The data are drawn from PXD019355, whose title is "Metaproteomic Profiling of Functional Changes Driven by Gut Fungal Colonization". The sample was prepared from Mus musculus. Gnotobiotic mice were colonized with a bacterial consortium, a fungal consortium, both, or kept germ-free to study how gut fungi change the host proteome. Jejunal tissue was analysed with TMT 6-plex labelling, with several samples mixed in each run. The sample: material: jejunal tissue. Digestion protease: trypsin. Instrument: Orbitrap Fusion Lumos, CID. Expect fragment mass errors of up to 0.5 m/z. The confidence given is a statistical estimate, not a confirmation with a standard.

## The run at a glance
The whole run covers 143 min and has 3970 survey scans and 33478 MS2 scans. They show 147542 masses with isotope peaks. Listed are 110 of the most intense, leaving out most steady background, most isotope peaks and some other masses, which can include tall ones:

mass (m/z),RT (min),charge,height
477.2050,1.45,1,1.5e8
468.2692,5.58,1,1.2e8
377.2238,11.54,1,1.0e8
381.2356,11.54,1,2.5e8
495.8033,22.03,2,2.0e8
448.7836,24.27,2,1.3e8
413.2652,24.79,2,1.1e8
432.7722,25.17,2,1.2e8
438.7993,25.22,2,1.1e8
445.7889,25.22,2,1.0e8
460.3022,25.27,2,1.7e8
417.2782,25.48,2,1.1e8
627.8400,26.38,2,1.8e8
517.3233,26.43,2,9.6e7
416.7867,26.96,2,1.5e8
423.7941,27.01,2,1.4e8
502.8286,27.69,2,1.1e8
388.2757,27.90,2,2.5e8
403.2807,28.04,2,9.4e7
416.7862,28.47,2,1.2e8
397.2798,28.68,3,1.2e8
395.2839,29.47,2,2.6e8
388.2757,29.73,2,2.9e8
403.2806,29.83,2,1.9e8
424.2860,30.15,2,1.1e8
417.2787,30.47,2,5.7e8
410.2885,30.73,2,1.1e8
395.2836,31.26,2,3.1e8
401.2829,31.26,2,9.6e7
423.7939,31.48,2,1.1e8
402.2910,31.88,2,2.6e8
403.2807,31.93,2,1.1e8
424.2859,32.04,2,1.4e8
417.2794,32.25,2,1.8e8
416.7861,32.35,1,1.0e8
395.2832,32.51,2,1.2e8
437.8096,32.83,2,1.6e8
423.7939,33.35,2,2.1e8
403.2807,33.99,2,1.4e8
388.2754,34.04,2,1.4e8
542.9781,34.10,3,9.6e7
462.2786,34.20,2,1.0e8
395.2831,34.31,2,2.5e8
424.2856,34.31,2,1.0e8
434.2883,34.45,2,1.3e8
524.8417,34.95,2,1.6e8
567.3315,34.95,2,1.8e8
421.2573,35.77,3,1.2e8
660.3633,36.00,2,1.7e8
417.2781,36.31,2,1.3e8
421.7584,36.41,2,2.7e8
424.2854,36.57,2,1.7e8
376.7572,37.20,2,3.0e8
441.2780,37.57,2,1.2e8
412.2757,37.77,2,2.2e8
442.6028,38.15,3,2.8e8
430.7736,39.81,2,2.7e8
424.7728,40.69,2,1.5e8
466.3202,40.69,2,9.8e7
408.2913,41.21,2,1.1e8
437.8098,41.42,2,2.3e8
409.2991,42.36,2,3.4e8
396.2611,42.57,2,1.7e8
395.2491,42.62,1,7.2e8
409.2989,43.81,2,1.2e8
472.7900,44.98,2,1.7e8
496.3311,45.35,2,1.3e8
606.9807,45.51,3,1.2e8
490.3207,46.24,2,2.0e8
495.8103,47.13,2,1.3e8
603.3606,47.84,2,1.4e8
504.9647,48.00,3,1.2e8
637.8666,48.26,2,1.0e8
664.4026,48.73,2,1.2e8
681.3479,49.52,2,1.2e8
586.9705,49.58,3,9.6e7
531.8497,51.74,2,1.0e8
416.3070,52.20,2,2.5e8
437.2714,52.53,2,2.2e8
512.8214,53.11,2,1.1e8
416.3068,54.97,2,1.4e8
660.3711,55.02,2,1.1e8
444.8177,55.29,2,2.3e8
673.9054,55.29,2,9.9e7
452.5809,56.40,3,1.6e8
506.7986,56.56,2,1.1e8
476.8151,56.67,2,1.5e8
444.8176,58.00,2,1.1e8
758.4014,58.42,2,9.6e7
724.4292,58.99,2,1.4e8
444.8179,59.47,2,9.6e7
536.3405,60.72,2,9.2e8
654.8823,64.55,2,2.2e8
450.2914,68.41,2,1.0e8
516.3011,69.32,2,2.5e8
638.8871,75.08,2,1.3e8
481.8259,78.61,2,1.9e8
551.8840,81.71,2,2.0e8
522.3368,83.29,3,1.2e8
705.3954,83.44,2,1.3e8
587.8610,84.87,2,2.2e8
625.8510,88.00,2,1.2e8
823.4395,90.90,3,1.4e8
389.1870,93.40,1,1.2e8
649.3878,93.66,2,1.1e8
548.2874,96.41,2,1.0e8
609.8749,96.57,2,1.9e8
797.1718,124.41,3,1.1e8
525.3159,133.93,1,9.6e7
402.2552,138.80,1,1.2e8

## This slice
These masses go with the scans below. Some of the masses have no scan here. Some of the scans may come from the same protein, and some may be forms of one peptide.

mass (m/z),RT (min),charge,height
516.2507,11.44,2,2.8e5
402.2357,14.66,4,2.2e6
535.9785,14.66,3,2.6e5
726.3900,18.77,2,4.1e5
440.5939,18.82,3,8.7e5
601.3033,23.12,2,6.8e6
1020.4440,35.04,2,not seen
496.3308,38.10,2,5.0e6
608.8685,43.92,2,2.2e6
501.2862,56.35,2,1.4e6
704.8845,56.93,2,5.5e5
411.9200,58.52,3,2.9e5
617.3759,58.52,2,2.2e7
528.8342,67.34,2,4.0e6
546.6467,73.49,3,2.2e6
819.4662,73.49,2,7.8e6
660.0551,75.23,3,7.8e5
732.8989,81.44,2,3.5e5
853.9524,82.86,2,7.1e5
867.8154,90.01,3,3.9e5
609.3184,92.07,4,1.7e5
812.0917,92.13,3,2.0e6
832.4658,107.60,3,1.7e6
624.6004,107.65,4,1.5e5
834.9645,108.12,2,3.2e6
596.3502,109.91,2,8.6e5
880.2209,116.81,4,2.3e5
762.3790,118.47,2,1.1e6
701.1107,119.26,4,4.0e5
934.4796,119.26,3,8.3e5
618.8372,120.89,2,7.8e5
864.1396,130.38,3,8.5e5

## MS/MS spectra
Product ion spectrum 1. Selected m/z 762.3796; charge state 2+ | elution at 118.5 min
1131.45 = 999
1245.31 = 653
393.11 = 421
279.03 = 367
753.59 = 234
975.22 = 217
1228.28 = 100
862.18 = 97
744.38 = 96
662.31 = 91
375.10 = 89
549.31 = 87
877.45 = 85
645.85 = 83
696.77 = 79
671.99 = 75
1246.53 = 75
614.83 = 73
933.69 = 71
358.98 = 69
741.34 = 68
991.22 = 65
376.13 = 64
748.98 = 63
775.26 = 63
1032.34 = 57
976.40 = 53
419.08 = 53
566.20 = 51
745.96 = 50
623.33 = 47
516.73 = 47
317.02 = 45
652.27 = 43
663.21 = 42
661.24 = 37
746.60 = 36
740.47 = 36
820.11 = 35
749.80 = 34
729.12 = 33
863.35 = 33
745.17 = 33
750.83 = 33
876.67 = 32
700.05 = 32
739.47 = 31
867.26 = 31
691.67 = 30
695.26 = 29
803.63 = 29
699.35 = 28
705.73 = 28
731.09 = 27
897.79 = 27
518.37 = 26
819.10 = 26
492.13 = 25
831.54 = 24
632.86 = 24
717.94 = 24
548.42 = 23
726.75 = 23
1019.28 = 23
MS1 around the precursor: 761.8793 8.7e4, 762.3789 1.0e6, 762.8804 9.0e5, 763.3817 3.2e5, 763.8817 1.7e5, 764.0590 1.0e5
Best hit: (tmt)-NWMNSLGVNPY - confident
Protein: Plastin-1 (Pls1, Q3V0K9)
Fragment assignments: 1131.45 b8 | 1245.31 b9 | 393.11 y3 | 279.03 y2 | 753.59 prec-H2O²⁺ | 975.22 b6 | 862.18 b5 | 662.31 y6 | 375.10 y3-H2O | 549.31 y5 | 775.26 b4 | 1032.34 b7 | 663.21 y6 isotope | 661.24 b3 | 492.13 y4

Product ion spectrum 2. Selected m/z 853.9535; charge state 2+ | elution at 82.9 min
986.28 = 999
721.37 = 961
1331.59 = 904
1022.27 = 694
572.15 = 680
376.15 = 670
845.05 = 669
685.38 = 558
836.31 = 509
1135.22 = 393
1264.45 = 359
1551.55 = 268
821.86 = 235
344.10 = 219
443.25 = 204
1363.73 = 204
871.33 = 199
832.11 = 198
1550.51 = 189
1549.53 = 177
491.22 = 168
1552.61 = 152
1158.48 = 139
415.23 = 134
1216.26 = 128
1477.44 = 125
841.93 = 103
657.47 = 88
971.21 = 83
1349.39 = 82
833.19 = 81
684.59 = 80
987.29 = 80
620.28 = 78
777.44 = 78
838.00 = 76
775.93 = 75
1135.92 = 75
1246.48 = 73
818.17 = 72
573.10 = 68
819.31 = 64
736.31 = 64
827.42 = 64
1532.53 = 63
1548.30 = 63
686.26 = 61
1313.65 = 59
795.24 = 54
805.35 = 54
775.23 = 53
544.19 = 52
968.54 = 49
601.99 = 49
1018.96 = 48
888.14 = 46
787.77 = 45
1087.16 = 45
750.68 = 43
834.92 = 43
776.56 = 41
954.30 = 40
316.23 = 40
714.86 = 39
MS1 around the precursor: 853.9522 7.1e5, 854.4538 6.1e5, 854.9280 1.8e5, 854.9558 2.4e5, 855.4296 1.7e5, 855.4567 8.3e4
Best hit: (tmt)-NVEIWDTEDK(tmt) - confident
Protein: Myosin light chain kinase, smooth muscle (Mylk, Q6PDN3)
Fragment assignments: 986.28 b6 | 721.37 y4 | 1331.59 b9 | 1022.27 y6 | 572.15 b3 | 376.15 y1 | 845.05 prec-H2O²⁺ | 685.38 b4 | 836.31 y5 | 1135.22 y7 | 1264.45 y8 | 344.10 b1 | 443.25 b2 | 1363.73 y9 | 871.33 b5 | 491.22 y2 | 415.23 a2 | 1216.26 b8 | 657.47 a4 | 987.29 b6 isotope | 620.28 y3 | 1246.48 y8-H2O | 818.17 y5-H2O | 573.10 b3 isotope | 686.26 b4 isotope | 1313.65 b9-H2O | 544.19 a3 | 968.54 b6-H2O | 316.23 a1

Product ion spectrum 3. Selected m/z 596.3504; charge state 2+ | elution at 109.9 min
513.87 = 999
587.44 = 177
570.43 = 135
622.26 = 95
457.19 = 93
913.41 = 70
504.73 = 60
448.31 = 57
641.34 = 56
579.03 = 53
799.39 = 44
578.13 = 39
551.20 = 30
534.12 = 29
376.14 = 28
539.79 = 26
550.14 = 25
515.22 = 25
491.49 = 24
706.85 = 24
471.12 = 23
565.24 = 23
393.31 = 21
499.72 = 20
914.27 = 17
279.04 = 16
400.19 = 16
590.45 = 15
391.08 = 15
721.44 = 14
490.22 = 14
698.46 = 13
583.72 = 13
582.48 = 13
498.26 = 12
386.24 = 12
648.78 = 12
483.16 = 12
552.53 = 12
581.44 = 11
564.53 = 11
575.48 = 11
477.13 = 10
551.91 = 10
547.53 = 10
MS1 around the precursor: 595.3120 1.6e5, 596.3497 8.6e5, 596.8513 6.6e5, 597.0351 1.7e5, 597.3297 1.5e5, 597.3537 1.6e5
Best hit: (tmt)-QIVAGTNLF - confident
Protein: Cystatin-B (Cstb, Q62426)
Fragment assignments: 587.44 prec-H2O²⁺ | 570.43 b3 | 622.26 y6 | 913.41 b7 | 641.34 b4 | 799.39 b6 | 551.20 y5 | 534.12 y5-NH3 | 376.14 y3-NH3 | 471.12 b2 | 393.31 y3 | 914.27 b7 isotope

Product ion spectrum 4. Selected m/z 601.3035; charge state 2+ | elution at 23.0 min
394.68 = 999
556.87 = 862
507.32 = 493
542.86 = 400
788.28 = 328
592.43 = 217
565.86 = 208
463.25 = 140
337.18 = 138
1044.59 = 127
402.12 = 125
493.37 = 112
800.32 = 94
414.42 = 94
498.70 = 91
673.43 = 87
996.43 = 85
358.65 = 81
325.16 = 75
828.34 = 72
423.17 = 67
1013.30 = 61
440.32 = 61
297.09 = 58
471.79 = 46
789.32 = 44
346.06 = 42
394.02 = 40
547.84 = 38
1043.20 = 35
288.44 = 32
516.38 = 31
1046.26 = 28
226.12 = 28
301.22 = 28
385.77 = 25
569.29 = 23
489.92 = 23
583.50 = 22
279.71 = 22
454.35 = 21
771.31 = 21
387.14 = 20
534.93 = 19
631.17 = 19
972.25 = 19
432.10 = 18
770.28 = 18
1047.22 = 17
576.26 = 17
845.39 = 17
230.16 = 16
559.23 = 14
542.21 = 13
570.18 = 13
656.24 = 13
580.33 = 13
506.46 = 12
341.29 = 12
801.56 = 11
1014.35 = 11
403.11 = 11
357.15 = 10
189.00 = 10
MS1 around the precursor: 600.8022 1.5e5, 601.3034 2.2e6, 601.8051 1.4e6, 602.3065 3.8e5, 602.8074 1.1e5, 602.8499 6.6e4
Best hit: (tmt)-GDRDDGPAVA - confident
Protein: Plastin-1 (Pls1, Q3V0K9)
Fragment assignments: 394.68 b5²⁺ | 556.87 b9²⁺ | 507.32 b8²⁺ | 788.28 b5 | 592.43 prec-H2O²⁺ | 402.12 b2 | 800.32 y8 | 414.42 y5 or b6-H2O²⁺ | 673.43 b4 | 996.43 b8-NH3 | 828.34 b6-NH3 | 1013.30 b8 | 789.32 b5 isotope | 771.31 b5-NH3 | 1014.35 b8 isotope | 403.11 b2 isotope

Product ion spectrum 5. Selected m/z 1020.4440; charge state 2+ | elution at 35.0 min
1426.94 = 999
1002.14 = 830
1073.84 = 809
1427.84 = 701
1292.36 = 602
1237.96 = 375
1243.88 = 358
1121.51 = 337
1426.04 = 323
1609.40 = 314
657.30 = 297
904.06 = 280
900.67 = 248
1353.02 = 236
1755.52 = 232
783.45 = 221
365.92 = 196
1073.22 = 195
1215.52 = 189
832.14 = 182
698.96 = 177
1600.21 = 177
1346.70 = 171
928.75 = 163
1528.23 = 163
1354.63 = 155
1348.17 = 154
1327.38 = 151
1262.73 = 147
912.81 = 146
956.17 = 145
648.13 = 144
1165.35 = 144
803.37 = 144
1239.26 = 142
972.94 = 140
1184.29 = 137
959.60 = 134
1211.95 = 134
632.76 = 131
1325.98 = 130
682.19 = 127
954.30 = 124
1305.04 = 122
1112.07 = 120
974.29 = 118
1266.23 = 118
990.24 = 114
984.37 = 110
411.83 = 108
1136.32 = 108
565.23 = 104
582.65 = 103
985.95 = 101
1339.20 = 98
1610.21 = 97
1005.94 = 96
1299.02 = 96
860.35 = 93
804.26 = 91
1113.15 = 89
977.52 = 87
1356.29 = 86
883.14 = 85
Best hit: no reliable match

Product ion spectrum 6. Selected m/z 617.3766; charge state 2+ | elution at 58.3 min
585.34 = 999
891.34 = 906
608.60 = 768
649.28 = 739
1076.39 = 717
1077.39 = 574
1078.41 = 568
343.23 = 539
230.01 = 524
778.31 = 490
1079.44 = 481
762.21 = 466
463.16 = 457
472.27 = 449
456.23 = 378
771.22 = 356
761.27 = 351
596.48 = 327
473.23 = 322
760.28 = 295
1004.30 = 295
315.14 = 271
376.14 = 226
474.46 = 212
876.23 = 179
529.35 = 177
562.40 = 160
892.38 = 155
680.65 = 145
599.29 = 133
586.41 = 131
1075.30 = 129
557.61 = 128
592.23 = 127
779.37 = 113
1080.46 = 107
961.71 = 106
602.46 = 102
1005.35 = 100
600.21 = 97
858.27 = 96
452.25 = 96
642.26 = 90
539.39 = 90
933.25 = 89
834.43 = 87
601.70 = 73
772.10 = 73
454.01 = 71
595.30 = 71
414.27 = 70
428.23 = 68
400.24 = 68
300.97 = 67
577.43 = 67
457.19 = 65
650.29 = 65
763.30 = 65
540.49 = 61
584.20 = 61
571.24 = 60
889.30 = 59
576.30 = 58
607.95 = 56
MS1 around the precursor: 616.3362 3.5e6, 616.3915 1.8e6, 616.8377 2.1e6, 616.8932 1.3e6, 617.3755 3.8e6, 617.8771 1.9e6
Best hit: (tmt)-LLEGESK(tmt) - confident
Protein: Plastin-1 (Pls1, Q3V0K9)
Fragment assignments: 585.34 b3 | 891.34 y6 | 608.60 prec-H2O²⁺ | 649.28 y4 | 343.23 b1 | 778.31 y5 | 463.16 y2 | 456.23 b2 | 771.22 b5 | 760.28 y5-H2O | 315.14 a1 | 376.14 y1 | 892.38 y6 isotope | 586.41 b3 isotope | 592.23 y3 | 779.37 y5 isotope | 858.27 b6 | 642.26 b4 | 772.10 b5 isotope | 428.23 a2 | 457.19 b2 isotope | 650.29 y4 isotope

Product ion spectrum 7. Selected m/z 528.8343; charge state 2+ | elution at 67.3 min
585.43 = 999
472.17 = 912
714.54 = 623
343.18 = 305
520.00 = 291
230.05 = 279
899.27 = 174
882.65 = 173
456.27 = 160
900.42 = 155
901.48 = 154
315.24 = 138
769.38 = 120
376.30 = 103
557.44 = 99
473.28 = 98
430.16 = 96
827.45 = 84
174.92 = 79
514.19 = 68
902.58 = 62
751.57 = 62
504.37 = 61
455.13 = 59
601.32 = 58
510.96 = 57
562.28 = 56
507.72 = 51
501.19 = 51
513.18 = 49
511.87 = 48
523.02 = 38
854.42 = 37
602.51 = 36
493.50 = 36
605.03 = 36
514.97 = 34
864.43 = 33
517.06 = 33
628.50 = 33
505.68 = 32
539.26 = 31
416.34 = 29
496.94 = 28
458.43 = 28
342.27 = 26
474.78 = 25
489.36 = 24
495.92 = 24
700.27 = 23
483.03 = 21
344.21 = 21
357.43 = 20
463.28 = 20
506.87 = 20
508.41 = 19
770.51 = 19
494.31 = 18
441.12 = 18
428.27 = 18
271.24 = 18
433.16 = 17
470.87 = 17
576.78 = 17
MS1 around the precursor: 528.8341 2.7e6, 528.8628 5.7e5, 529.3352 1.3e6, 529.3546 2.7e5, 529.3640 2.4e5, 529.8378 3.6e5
Best hit: (tmt)-LLEPLSR - possible
Fragment assignments: 585.43 b3 | 472.17 y4 | 714.54 y6 | 343.18 b1 | 520.00 prec-H2O²⁺ | 882.65 b6 | 456.27 b2 | 315.24 a1 | 557.44 a3 | 473.28 y4 isotope | 601.32 y5 | 864.43 b6-H2O | 428.27 a2

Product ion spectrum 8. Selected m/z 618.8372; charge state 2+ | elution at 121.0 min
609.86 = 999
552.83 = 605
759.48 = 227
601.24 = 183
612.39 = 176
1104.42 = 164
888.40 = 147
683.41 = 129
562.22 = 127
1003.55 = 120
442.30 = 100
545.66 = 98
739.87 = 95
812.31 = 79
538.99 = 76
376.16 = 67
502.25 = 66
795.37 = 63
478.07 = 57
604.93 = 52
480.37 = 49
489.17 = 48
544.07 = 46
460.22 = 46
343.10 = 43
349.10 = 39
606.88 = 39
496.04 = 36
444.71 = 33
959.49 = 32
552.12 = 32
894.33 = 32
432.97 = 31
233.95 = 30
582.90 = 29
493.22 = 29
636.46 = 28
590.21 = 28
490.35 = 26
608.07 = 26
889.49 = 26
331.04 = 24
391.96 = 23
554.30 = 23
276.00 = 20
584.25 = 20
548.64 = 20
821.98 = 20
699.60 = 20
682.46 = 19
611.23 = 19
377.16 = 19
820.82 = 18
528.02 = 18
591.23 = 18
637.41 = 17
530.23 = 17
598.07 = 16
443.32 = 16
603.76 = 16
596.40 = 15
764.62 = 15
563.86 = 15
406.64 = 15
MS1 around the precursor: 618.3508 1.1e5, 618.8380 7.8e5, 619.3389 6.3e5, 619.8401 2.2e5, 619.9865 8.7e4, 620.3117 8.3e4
Best hit: unidentified

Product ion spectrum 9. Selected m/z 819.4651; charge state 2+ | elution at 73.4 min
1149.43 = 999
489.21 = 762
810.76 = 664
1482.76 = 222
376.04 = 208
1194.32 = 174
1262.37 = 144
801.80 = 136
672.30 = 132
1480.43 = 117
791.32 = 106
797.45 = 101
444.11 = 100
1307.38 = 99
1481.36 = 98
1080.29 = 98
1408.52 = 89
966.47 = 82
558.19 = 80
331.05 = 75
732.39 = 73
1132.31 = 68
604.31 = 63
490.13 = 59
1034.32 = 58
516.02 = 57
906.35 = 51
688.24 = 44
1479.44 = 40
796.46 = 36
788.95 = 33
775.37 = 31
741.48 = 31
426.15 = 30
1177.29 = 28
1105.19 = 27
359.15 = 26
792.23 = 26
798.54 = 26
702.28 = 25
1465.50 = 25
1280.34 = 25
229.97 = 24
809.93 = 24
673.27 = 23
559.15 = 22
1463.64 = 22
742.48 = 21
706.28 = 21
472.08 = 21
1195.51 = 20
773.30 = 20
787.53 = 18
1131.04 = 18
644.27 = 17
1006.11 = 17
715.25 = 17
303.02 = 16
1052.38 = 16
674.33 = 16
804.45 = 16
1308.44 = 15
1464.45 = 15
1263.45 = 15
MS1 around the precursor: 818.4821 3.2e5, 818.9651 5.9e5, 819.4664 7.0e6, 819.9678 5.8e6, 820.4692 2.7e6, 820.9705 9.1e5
Best hit: (tmt)-TINNFSQDIK(tmt) - confident
Protein: Plastin-1 (Pls1, Q3V0K9)
Fragment assignments: 1149.43 b8 | 489.21 y2 | 810.76 prec-H2O²⁺ | 376.04 y1 | 1194.32 y8 | 1262.37 b9 | 672.30 b4 | 791.32 a5 | 444.11 b2 | 1307.38 y9 | 1080.29 y7 | 966.47 y6 | 558.19 b3 | 331.05 b1 | 732.39 y4 | 1132.31 b8-NH3 | 604.31 y3 | 490.13 y2 isotope | 1034.32 b7 | 906.35 b6 | 426.15 b2-H2O | 359.15 y1-NH3 | 673.27 b4 isotope | 559.15 b3 isotope | 472.08 y2-NH3 | 1195.51 y8 isotope | 303.02 a1 | 1308.44 y9 isotope | 1263.45 b9 isotope

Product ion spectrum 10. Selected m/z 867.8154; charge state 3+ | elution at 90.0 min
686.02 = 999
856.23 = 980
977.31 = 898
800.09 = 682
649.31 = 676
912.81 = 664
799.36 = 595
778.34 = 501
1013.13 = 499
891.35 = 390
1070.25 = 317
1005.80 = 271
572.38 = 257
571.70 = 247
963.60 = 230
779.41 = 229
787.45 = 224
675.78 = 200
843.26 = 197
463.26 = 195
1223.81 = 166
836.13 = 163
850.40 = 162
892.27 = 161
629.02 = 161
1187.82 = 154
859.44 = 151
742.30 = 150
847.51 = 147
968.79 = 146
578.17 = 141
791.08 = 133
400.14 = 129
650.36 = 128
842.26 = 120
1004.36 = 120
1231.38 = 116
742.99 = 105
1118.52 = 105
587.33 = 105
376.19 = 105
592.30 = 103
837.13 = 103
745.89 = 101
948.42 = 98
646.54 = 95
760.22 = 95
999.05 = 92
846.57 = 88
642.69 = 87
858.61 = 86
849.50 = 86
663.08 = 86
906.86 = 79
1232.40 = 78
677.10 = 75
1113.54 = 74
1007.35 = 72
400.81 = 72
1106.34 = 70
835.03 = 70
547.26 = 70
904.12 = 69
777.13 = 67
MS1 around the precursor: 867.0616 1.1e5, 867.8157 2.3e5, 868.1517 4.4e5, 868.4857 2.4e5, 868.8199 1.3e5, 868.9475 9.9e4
Relative to scan 6, this peptide measures about 1367.69 Da heavier. Shared peaks include scan 6's y1, y2, y3, y4, y5 and y6.
Best hit: (tmt)-K(tmt)PDNNDIDLNLLEGESK(tmt) - confident
Protein: Plastin-1 (Pls1, Q3V0K9)
Fragment assignments: 686.02 b8²⁺ | 856.23 b11²⁺ | 977.31 b13²⁺ | 649.31 y4 | 912.81 b12²⁺ | 799.36 b10²⁺ or b3 | 778.34 y5 | 891.35 y6 | 1070.25 b15²⁺ | 1005.80 b14²⁺ | 571.70 b6²⁺ | 779.41 y5 isotope | 463.26 y2 | 892.27 y6 isotope | 742.30 b9²⁺ | 400.14 b3²⁺ | 650.36 y4 isotope | 1118.52 y8 | 587.33 b1 | 376.19 y1 | 592.30 y3 | 999.05 y16-H2O²⁺ | 1113.54 b16²⁺

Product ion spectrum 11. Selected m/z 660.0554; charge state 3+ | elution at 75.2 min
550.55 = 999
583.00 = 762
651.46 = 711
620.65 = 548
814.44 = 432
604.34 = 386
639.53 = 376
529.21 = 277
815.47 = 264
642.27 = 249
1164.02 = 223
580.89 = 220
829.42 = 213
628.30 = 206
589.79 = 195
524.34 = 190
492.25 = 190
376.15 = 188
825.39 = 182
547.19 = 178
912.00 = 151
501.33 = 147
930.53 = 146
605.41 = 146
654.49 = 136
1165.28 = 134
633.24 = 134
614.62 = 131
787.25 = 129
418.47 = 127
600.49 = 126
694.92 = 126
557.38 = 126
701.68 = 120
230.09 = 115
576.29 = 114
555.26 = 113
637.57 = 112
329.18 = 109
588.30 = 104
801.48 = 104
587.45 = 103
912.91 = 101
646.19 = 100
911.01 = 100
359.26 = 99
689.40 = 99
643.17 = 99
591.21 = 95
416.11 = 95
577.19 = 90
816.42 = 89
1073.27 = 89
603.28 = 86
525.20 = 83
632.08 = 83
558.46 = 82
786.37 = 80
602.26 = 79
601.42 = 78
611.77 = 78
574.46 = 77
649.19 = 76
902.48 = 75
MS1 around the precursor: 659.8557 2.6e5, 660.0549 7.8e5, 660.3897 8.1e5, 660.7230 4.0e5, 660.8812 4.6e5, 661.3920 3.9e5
Best hit: (tmt)-VFQPLPHENK(tmt)PLT - confident
Protein: Cystatin-B (Cstb, Q62426)
Fragment assignments: 550.55 b10³⁺ | 583.00 y8²⁺ | 620.65 b12³⁺ | 814.44 b5 | 604.34 b3 | 639.53 y9²⁺ | 815.47 b5 isotope | 589.79 b8²⁺ | 825.39 y12²⁺ or b10²⁺ | 930.53 y6 | 605.41 b3 isotope | 576.29 a3 | 637.57 b9-H2O²⁺ | 329.18 b1 | 801.48 y5 | 786.37 a5

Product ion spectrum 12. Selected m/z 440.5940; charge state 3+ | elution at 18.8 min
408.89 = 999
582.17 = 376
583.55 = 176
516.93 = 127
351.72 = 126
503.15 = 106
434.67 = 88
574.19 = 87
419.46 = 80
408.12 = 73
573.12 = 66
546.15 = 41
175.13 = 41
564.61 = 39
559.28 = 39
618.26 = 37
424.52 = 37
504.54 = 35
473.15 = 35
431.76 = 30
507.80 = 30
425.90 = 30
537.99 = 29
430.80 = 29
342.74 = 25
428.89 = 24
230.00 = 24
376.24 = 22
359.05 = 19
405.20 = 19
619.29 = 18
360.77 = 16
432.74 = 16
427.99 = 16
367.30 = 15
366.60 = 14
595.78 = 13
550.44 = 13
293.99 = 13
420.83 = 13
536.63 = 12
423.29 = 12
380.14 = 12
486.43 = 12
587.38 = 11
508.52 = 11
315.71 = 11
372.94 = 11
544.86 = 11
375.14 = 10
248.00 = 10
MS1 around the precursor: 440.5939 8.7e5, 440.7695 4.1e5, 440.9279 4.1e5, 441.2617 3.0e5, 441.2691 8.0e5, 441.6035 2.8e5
Best hit: (tmt)-K(tmt)DDQSIR - confident
Protein: Myosin light chain kinase, smooth muscle (Mylk, Q6PDN3)
Fragment assignments: 516.93 b5²⁺ | 351.72 b2²⁺ | 503.15 y4 | 434.67 prec-H2O³⁺ | 175.13 y1 | 618.26 y5 | 619.29 y5 isotope

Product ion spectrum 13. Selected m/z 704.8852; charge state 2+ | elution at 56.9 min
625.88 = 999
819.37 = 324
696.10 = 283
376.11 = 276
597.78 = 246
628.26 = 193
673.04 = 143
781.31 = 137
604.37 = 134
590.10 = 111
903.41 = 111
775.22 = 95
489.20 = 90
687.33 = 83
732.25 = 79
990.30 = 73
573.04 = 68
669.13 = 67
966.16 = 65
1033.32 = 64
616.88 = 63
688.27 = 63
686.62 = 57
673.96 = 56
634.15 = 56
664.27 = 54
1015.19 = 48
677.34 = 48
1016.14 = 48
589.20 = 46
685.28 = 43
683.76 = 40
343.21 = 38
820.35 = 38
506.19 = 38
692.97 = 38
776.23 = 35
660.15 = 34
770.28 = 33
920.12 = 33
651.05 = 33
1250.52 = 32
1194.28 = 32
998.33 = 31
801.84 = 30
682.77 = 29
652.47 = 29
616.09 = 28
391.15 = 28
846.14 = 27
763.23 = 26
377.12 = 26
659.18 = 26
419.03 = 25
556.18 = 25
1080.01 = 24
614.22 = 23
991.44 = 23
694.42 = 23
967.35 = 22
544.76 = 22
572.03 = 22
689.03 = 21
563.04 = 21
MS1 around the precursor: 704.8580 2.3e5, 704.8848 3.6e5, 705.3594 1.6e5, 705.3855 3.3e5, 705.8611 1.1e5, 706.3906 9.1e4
Relative to scan 9, the neutral mass is about 229.16 Da lighter. Shared peaks include that scan's y1, y2, y3 and y4. Moved by the same mass: that scan's b9 to 1033.32.
Best hit: TINNFSQDIK(tmt) - confident
Protein: Plastin-1 (Pls1, Q3V0K9)
Fragment assignments: 819.37 y5 | 376.11 y1 | 597.78 y8²⁺ | 604.37 y3 | 590.10 b5 | 489.20 y2 | 732.25 y4 | 573.04 b5-NH3 | 1033.32 b9 | 820.35 y5 isotope | 660.15 b6-NH3 | 377.12 y1 isotope | 659.18 b6-H2O | 572.03 b5-H2O

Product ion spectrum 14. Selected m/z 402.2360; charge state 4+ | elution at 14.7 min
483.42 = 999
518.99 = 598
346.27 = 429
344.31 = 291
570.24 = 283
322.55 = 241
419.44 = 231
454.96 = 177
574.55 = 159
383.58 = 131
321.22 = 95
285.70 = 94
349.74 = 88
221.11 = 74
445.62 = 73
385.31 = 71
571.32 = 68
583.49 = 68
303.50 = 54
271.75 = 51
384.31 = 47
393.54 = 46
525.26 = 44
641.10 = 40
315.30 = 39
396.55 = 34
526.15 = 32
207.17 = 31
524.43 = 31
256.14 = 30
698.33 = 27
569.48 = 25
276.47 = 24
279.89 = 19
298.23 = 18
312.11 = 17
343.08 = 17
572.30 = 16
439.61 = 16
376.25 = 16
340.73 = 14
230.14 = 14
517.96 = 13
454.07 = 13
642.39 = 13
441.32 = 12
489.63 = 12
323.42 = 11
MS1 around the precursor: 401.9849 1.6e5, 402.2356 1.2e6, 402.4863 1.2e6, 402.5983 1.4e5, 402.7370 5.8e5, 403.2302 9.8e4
Best hit: (tmt)-LHK(tmt)AQEEHR - confident
Protein: Stromal interaction molecule 1 (Stim1, P70302)
Fragment assignments: 518.99 b5²⁺ | 346.27 b5³⁺ | 570.24 y4 | 419.44 b3²⁺ | 454.96 b4²⁺ | 574.55 b6-H2O²⁺ | 285.70 y4²⁺ | 349.74 y5²⁺ | 385.31 y6²⁺ | 571.32 y4 isotope | 583.49 b6²⁺ | 315.30 a1 | 698.33 y5

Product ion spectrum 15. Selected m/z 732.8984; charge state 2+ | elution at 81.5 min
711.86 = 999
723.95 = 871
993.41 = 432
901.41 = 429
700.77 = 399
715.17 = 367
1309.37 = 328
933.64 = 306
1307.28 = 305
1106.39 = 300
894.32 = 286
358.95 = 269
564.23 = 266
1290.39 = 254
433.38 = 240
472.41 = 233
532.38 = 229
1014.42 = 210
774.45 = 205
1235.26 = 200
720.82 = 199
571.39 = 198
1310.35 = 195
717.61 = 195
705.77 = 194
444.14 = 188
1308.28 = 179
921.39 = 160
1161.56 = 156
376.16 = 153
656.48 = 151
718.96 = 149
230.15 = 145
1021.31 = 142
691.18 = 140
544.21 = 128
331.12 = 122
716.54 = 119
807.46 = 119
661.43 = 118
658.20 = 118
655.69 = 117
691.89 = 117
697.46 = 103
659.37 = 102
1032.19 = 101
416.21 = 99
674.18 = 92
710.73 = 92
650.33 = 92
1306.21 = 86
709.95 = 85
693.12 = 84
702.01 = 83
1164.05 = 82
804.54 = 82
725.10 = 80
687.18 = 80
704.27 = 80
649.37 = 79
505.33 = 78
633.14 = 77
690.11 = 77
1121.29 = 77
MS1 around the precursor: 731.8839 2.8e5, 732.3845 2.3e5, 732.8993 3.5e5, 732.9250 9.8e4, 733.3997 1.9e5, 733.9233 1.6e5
Best hit: (tmt)-EIVSGGELFER - confident
Protein: Myosin light chain kinase, smooth muscle (Mylk, Q6PDN3)
Fragment assignments: 723.95 prec-H2O²⁺ | 993.41 y9 | 901.41 b7 | 715.17 b5 | 1106.39 y10 | 894.32 y8 | 358.95 b1 | 564.23 y4 | 1290.39 b10 | 472.41 b2 | 1014.42 b8 | 571.39 b3 | 444.14 a2 | 1161.56 b9 | 331.12 a1 | 807.46 y7 | 658.20 b4

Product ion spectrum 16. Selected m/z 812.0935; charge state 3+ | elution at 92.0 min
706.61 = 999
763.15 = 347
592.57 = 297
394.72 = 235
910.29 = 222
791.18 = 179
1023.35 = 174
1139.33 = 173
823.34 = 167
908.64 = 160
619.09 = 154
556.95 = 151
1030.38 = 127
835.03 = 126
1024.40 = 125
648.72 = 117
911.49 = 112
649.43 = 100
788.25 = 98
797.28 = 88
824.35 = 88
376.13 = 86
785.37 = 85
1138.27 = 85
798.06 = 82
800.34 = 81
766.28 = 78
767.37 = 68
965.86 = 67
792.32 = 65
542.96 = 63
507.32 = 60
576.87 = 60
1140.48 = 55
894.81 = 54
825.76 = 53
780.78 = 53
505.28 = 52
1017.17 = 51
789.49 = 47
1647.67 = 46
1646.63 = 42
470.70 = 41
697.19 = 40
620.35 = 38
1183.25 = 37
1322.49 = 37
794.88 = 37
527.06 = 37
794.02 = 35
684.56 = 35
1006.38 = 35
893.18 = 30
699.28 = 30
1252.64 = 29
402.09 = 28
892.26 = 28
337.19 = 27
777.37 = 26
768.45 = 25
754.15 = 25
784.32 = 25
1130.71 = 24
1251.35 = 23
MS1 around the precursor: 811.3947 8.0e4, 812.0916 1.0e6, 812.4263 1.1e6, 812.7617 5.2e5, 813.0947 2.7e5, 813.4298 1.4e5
Against scan 4, this peptide measures about 1232.67 Da heavier. Shared peaks include scan 4's b2, b5, b5²⁺, b8²⁺ and b9²⁺.
Best hit: (tmt)-GDRDDGPAVAIDLSGFNEK(tmt) - confident
Protein: Plastin-1 (Pls1, Q3V0K9)
Fragment assignments: 706.61 b12²⁺ | 763.15 b13²⁺ | 592.57 b10²⁺ | 394.72 b5²⁺ | 910.29 y6 | 1023.35 y7 | 823.34 y5 | 908.64 b16²⁺ | 619.09 y3 | 556.95 b9²⁺ | 1030.38 b18²⁺ | 835.03 b15²⁺ | 1024.40 y7 isotope | 648.72 b11²⁺ | 788.25 b5 | 797.28 b14-H2O²⁺ | 824.35 y5 isotope | 376.13 y1 | 1138.27 y8 | 766.28 y4 | 507.32 b8²⁺ | 825.76 b15-H2O²⁺ | 505.28 y2 | 1017.17 y17²⁺ | 1647.67 y14 isotope | 1646.63 y14 | 697.19 b12-H2O²⁺ | 1183.25 b10 | 1322.49 y10 | 1006.38 y7-NH3 | 402.09 b2 | 892.26 y6-H2O | 337.19 b4²⁺ | 1251.35 y9

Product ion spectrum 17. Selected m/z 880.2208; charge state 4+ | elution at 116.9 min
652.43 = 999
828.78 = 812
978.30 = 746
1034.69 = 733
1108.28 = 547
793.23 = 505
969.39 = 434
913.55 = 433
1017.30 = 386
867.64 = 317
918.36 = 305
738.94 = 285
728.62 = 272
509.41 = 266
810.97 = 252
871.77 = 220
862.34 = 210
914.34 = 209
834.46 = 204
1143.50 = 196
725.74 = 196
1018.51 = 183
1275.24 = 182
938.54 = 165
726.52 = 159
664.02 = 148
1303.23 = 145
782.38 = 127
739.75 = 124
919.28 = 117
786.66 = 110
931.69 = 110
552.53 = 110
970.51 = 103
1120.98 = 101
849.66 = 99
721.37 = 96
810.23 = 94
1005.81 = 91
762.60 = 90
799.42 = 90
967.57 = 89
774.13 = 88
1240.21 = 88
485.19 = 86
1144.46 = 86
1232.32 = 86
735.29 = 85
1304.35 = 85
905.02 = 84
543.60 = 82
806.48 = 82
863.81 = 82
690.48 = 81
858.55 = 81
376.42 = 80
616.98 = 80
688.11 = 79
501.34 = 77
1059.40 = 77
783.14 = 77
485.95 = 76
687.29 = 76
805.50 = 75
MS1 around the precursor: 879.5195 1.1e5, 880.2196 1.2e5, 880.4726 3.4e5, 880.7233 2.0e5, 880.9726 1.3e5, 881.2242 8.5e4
Best hit: (tmt)-LESEDDVSQAFLEAVAEEK(tmt)PHVK(tmt)PY - confident
Protein: Myosin light chain kinase, smooth muscle (Mylk, Q6PDN3)
Fragment assignments: 652.43 y13³⁺ or b10²⁺ | 978.30 y13²⁺ | 1034.69 y14²⁺ | 1108.28 y15²⁺ | 793.23 y9²⁺ | 969.39 y6 | 913.55 y12²⁺ | 1017.30 b7 | 867.64 y19³⁺ | 918.36 b6 | 834.46 y18³⁺ | 1143.50 y16²⁺ | 1275.24 b19²⁺ | 664.02 y7²⁺ | 782.38 b12²⁺ | 919.28 b6 isotope | 931.69 b15²⁺ | 970.51 y6 isotope | 967.57 b16²⁺ | 485.19 y6²⁺ | 1232.32 b9 | 735.29 y4 | 688.11 b4 | 1059.40 y24³⁺ | 805.50 y17³⁺

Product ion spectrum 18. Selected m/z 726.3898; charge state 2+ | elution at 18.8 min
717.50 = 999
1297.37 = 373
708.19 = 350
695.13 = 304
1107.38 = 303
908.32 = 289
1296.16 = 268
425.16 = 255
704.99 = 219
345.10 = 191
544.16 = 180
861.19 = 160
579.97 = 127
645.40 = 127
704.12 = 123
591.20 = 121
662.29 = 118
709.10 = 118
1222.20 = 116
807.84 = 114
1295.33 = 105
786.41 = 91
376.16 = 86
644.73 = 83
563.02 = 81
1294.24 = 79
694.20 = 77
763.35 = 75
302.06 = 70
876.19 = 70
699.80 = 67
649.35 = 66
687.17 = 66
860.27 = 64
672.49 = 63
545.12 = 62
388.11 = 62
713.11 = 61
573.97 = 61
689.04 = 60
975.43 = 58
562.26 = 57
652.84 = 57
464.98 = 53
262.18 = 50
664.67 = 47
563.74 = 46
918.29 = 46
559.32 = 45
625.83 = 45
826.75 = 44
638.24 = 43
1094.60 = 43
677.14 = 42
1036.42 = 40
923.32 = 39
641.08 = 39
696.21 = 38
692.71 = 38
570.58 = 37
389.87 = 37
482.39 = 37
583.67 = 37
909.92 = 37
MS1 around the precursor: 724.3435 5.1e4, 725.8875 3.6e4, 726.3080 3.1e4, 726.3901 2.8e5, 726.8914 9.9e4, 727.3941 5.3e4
Best hit: (tmt)-DAQTSENTK(tmt) - confident
Protein: Myosin light chain kinase, smooth muscle (Mylk, Q6PDN3)
Fragment assignments: 717.50 prec-H2O²⁺ | 1107.38 y8 | 908.32 y6 | 345.10 b1 | 544.16 b3 | 861.19 b6 | 645.40 b4 | 591.20 y3 | 376.16 y1 | 545.12 b3 isotope | 388.11 a2 | 975.43 b7 | 1036.42 y7

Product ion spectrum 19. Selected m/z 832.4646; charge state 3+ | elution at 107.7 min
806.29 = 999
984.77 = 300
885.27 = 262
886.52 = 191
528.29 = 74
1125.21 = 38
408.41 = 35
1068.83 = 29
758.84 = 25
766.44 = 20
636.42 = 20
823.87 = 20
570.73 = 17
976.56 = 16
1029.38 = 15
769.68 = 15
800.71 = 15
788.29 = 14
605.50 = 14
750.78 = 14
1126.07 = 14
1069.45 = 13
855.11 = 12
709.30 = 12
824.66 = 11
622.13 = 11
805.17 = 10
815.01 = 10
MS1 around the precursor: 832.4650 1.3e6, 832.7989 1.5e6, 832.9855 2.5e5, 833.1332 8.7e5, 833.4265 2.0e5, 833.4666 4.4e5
Best hit: (tmt)-VPVNWSQVNK(tmt)PPYPALGGN - probable
Protein: Plastin-1 (Pls1, Q3V0K9)
Fragment assignments: 806.29 b10²⁺ | 984.77 b13²⁺ | 885.27 y9 | 528.29 y6 | 1125.21 b16²⁺ | 1068.83 b15²⁺

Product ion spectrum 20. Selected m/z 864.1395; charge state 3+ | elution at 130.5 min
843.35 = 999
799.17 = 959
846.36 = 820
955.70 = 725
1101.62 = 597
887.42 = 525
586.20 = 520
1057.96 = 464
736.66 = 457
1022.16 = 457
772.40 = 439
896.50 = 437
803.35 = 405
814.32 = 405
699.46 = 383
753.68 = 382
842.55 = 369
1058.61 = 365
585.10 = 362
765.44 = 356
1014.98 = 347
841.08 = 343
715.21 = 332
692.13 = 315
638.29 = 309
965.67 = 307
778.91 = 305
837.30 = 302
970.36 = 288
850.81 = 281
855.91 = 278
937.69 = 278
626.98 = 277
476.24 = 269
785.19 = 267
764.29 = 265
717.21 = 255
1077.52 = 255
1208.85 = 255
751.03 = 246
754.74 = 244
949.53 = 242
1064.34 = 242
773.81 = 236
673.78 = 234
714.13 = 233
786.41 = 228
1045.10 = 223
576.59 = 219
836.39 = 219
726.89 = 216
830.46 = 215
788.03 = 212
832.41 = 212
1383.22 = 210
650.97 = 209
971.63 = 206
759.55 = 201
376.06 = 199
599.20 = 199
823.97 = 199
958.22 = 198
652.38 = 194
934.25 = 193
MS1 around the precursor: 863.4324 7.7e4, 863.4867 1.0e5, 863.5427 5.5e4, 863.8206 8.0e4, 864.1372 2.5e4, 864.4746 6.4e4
Best hit: unidentified

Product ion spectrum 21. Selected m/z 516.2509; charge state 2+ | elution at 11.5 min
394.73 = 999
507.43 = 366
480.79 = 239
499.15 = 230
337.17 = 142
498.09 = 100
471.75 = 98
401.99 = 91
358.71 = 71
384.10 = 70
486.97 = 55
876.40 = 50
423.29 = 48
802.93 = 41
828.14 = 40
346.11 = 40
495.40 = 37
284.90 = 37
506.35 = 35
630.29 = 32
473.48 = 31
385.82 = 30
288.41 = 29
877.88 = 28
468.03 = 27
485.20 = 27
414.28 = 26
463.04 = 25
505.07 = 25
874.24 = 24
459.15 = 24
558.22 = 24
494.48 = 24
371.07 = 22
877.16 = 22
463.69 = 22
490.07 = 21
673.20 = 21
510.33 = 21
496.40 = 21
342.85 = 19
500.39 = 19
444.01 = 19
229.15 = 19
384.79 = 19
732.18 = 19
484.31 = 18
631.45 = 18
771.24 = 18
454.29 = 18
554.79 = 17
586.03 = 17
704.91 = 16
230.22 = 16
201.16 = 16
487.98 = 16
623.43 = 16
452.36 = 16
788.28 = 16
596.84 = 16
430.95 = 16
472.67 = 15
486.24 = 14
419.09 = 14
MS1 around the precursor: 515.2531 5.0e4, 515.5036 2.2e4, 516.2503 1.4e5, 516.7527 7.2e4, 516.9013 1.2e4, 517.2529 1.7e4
Compared with scan 4, this peptide measures about 170.11 Da lighter. The peaks in common include scan 4's b2, b4 and b5²⁺. Shifted by that mass, divided by the ion's charge: scan 4's b9²⁺ to 471.75 (b7²⁺ here).
Best hit: (tmt)-GDRDDGPA - probable
Protein: Plastin-1 (Pls1, Q3V0K9)
Fragment assignments: 394.73 b5²⁺ | 507.43 prec-H2O²⁺ | 337.17 b4²⁺ | 471.75 b7²⁺ | 401.99 b2 | 384.10 b2-H2O | 828.14 b6-NH3 | 558.22 b3 | 673.20 b4

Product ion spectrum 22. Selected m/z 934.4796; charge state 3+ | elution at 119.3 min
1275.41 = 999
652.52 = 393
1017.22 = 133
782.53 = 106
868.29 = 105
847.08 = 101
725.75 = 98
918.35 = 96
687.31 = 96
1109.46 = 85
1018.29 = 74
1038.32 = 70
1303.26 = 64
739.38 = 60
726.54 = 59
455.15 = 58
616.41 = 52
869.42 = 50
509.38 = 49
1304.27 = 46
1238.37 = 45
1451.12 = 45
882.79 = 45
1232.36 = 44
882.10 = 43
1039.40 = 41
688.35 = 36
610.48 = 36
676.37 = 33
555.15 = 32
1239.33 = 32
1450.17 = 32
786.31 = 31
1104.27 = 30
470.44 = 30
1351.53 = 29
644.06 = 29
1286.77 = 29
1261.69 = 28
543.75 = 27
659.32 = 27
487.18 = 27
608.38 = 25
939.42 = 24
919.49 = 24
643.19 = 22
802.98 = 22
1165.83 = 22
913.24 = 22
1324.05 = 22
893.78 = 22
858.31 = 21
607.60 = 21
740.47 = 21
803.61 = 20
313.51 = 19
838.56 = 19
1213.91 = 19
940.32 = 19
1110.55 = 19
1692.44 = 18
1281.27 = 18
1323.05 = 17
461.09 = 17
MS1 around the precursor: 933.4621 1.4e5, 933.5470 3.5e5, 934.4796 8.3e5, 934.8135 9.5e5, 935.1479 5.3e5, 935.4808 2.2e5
Against scan 17, the neutral mass is about 716.44 Da lighter. The peaks in common include scan 17's b6, b7, b9, b12²⁺ and b19²⁺. Moved by the same mass, divided by the ion's charge: scan 17's y12²⁺ to 555.15 (y8²⁺ here), y14²⁺ to 676.37 (y10²⁺ here).
Best hit: (tmt)-LESEDDVSQAFLEAVAEEK(tmt)PH - confident
Protein: Myosin light chain kinase, smooth muscle (Mylk, Q6PDN3)
Fragment assignments: 1275.41 b19²⁺ | 652.52 b10²⁺ | 1017.22 b7 | 782.53 b12²⁺ | 868.29 y5 | 847.08 b13²⁺ | 725.75 b11²⁺ | 918.35 b6 | 1109.46 y8 | 1018.29 b7 isotope | 1038.32 y7 | 1303.26 b10 | 739.38 y4 | 869.42 y5 isotope | 1304.27 b10 isotope | 1238.37 y9 | 1232.36 b9 | 1039.40 y7 isotope | 676.37 y10²⁺ | 555.15 y8²⁺ | 1239.33 y9 isotope | 1104.27 b8 | 1351.53 y10 | 939.42 y6 | 919.49 b6 isotope | 643.19 b10-H2O²⁺ | 740.47 y4 isotope | 1110.55 y8 isotope

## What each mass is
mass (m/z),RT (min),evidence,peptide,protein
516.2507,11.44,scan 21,(tmt)-GDRDDGPA,Pls1
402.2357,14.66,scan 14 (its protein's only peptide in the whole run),(tmt)-LHK(tmt)AQEEHR,Stim1 (rests on one peptide)
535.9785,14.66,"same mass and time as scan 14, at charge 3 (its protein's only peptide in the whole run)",(tmt)-LHK(tmt)AQEEHR,Stim1 (rests on one peptide)
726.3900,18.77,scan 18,(tmt)-DAQTSENTK(tmt),Mylk
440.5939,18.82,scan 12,(tmt)-K(tmt)DDQSIR,Mylk
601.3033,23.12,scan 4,(tmt)-GDRDDGPAVA,Pls1
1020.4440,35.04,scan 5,not assigned,-
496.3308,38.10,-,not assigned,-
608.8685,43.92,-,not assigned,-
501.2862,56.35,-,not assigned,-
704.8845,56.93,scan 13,TINNFSQDIK(tmt),Pls1
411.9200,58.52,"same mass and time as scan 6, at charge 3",(tmt)-LLEGESK(tmt),Pls1
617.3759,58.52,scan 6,(tmt)-LLEGESK(tmt),Pls1
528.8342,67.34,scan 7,(tmt)-LLEPLSR (uncertain),-
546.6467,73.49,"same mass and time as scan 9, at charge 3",(tmt)-TINNFSQDIK(tmt),Pls1
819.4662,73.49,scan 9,(tmt)-TINNFSQDIK(tmt),Pls1
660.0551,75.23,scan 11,(tmt)-VFQPLPHENK(tmt)PLT,Cstb
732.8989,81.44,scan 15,(tmt)-EIVSGGELFER,Mylk
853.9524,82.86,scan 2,(tmt)-NVEIWDTEDK(tmt),Mylk
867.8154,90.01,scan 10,(tmt)-K(tmt)PDNNDIDLNLLEGESK(tmt),Pls1
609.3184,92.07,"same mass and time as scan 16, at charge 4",(tmt)-GDRDDGPAVAIDLSGFNEK(tmt),Pls1
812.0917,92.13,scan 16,(tmt)-GDRDDGPAVAIDLSGFNEK(tmt),Pls1
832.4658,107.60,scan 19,(tmt)-VPVNWSQVNK(tmt)PPYPALGGN,Pls1
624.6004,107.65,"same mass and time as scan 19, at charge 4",(tmt)-VPVNWSQVNK(tmt)PPYPALGGN,Pls1
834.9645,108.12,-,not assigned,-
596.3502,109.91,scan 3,(tmt)-QIVAGTNLF,Cstb
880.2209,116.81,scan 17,(tmt)-LESEDDVSQAFLEAVAEEK(tmt)PHVK(tmt)PY,Mylk
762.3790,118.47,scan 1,(tmt)-NWMNSLGVNPY,Pls1
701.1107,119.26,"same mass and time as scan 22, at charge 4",(tmt)-LESEDDVSQAFLEAVAEEK(tmt)PH,Mylk
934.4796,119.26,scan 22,(tmt)-LESEDDVSQAFLEAVAEEK(tmt)PH,Mylk
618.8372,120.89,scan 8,not assigned,-
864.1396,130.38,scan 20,not assigned,-

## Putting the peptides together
- Scans 1, 4, 6, 9, 10, 13, 16, 19 and 21: 8 peptides of Plastin-1 (Pls1, Q3V0K9). These scans cover residues 287-296, 312-330, 381-397, 404-414 and 437-455 of its 630 residues.
- Scans 2, 12, 15, 17, 18 and 22: 6 peptides of Myosin light chain kinase, smooth muscle (Mylk, Q6PDN3). These scans cover residues 1211-1219, 1389-1398, 1561-1571, 1808-1832 and 1866-1872 of its 1941 residues.
- Scans 3 and 11: 2 peptides of Cystatin-B (Cstb, Q62426). These scans cover residues 46-54 and 69-81 of its 98 residues.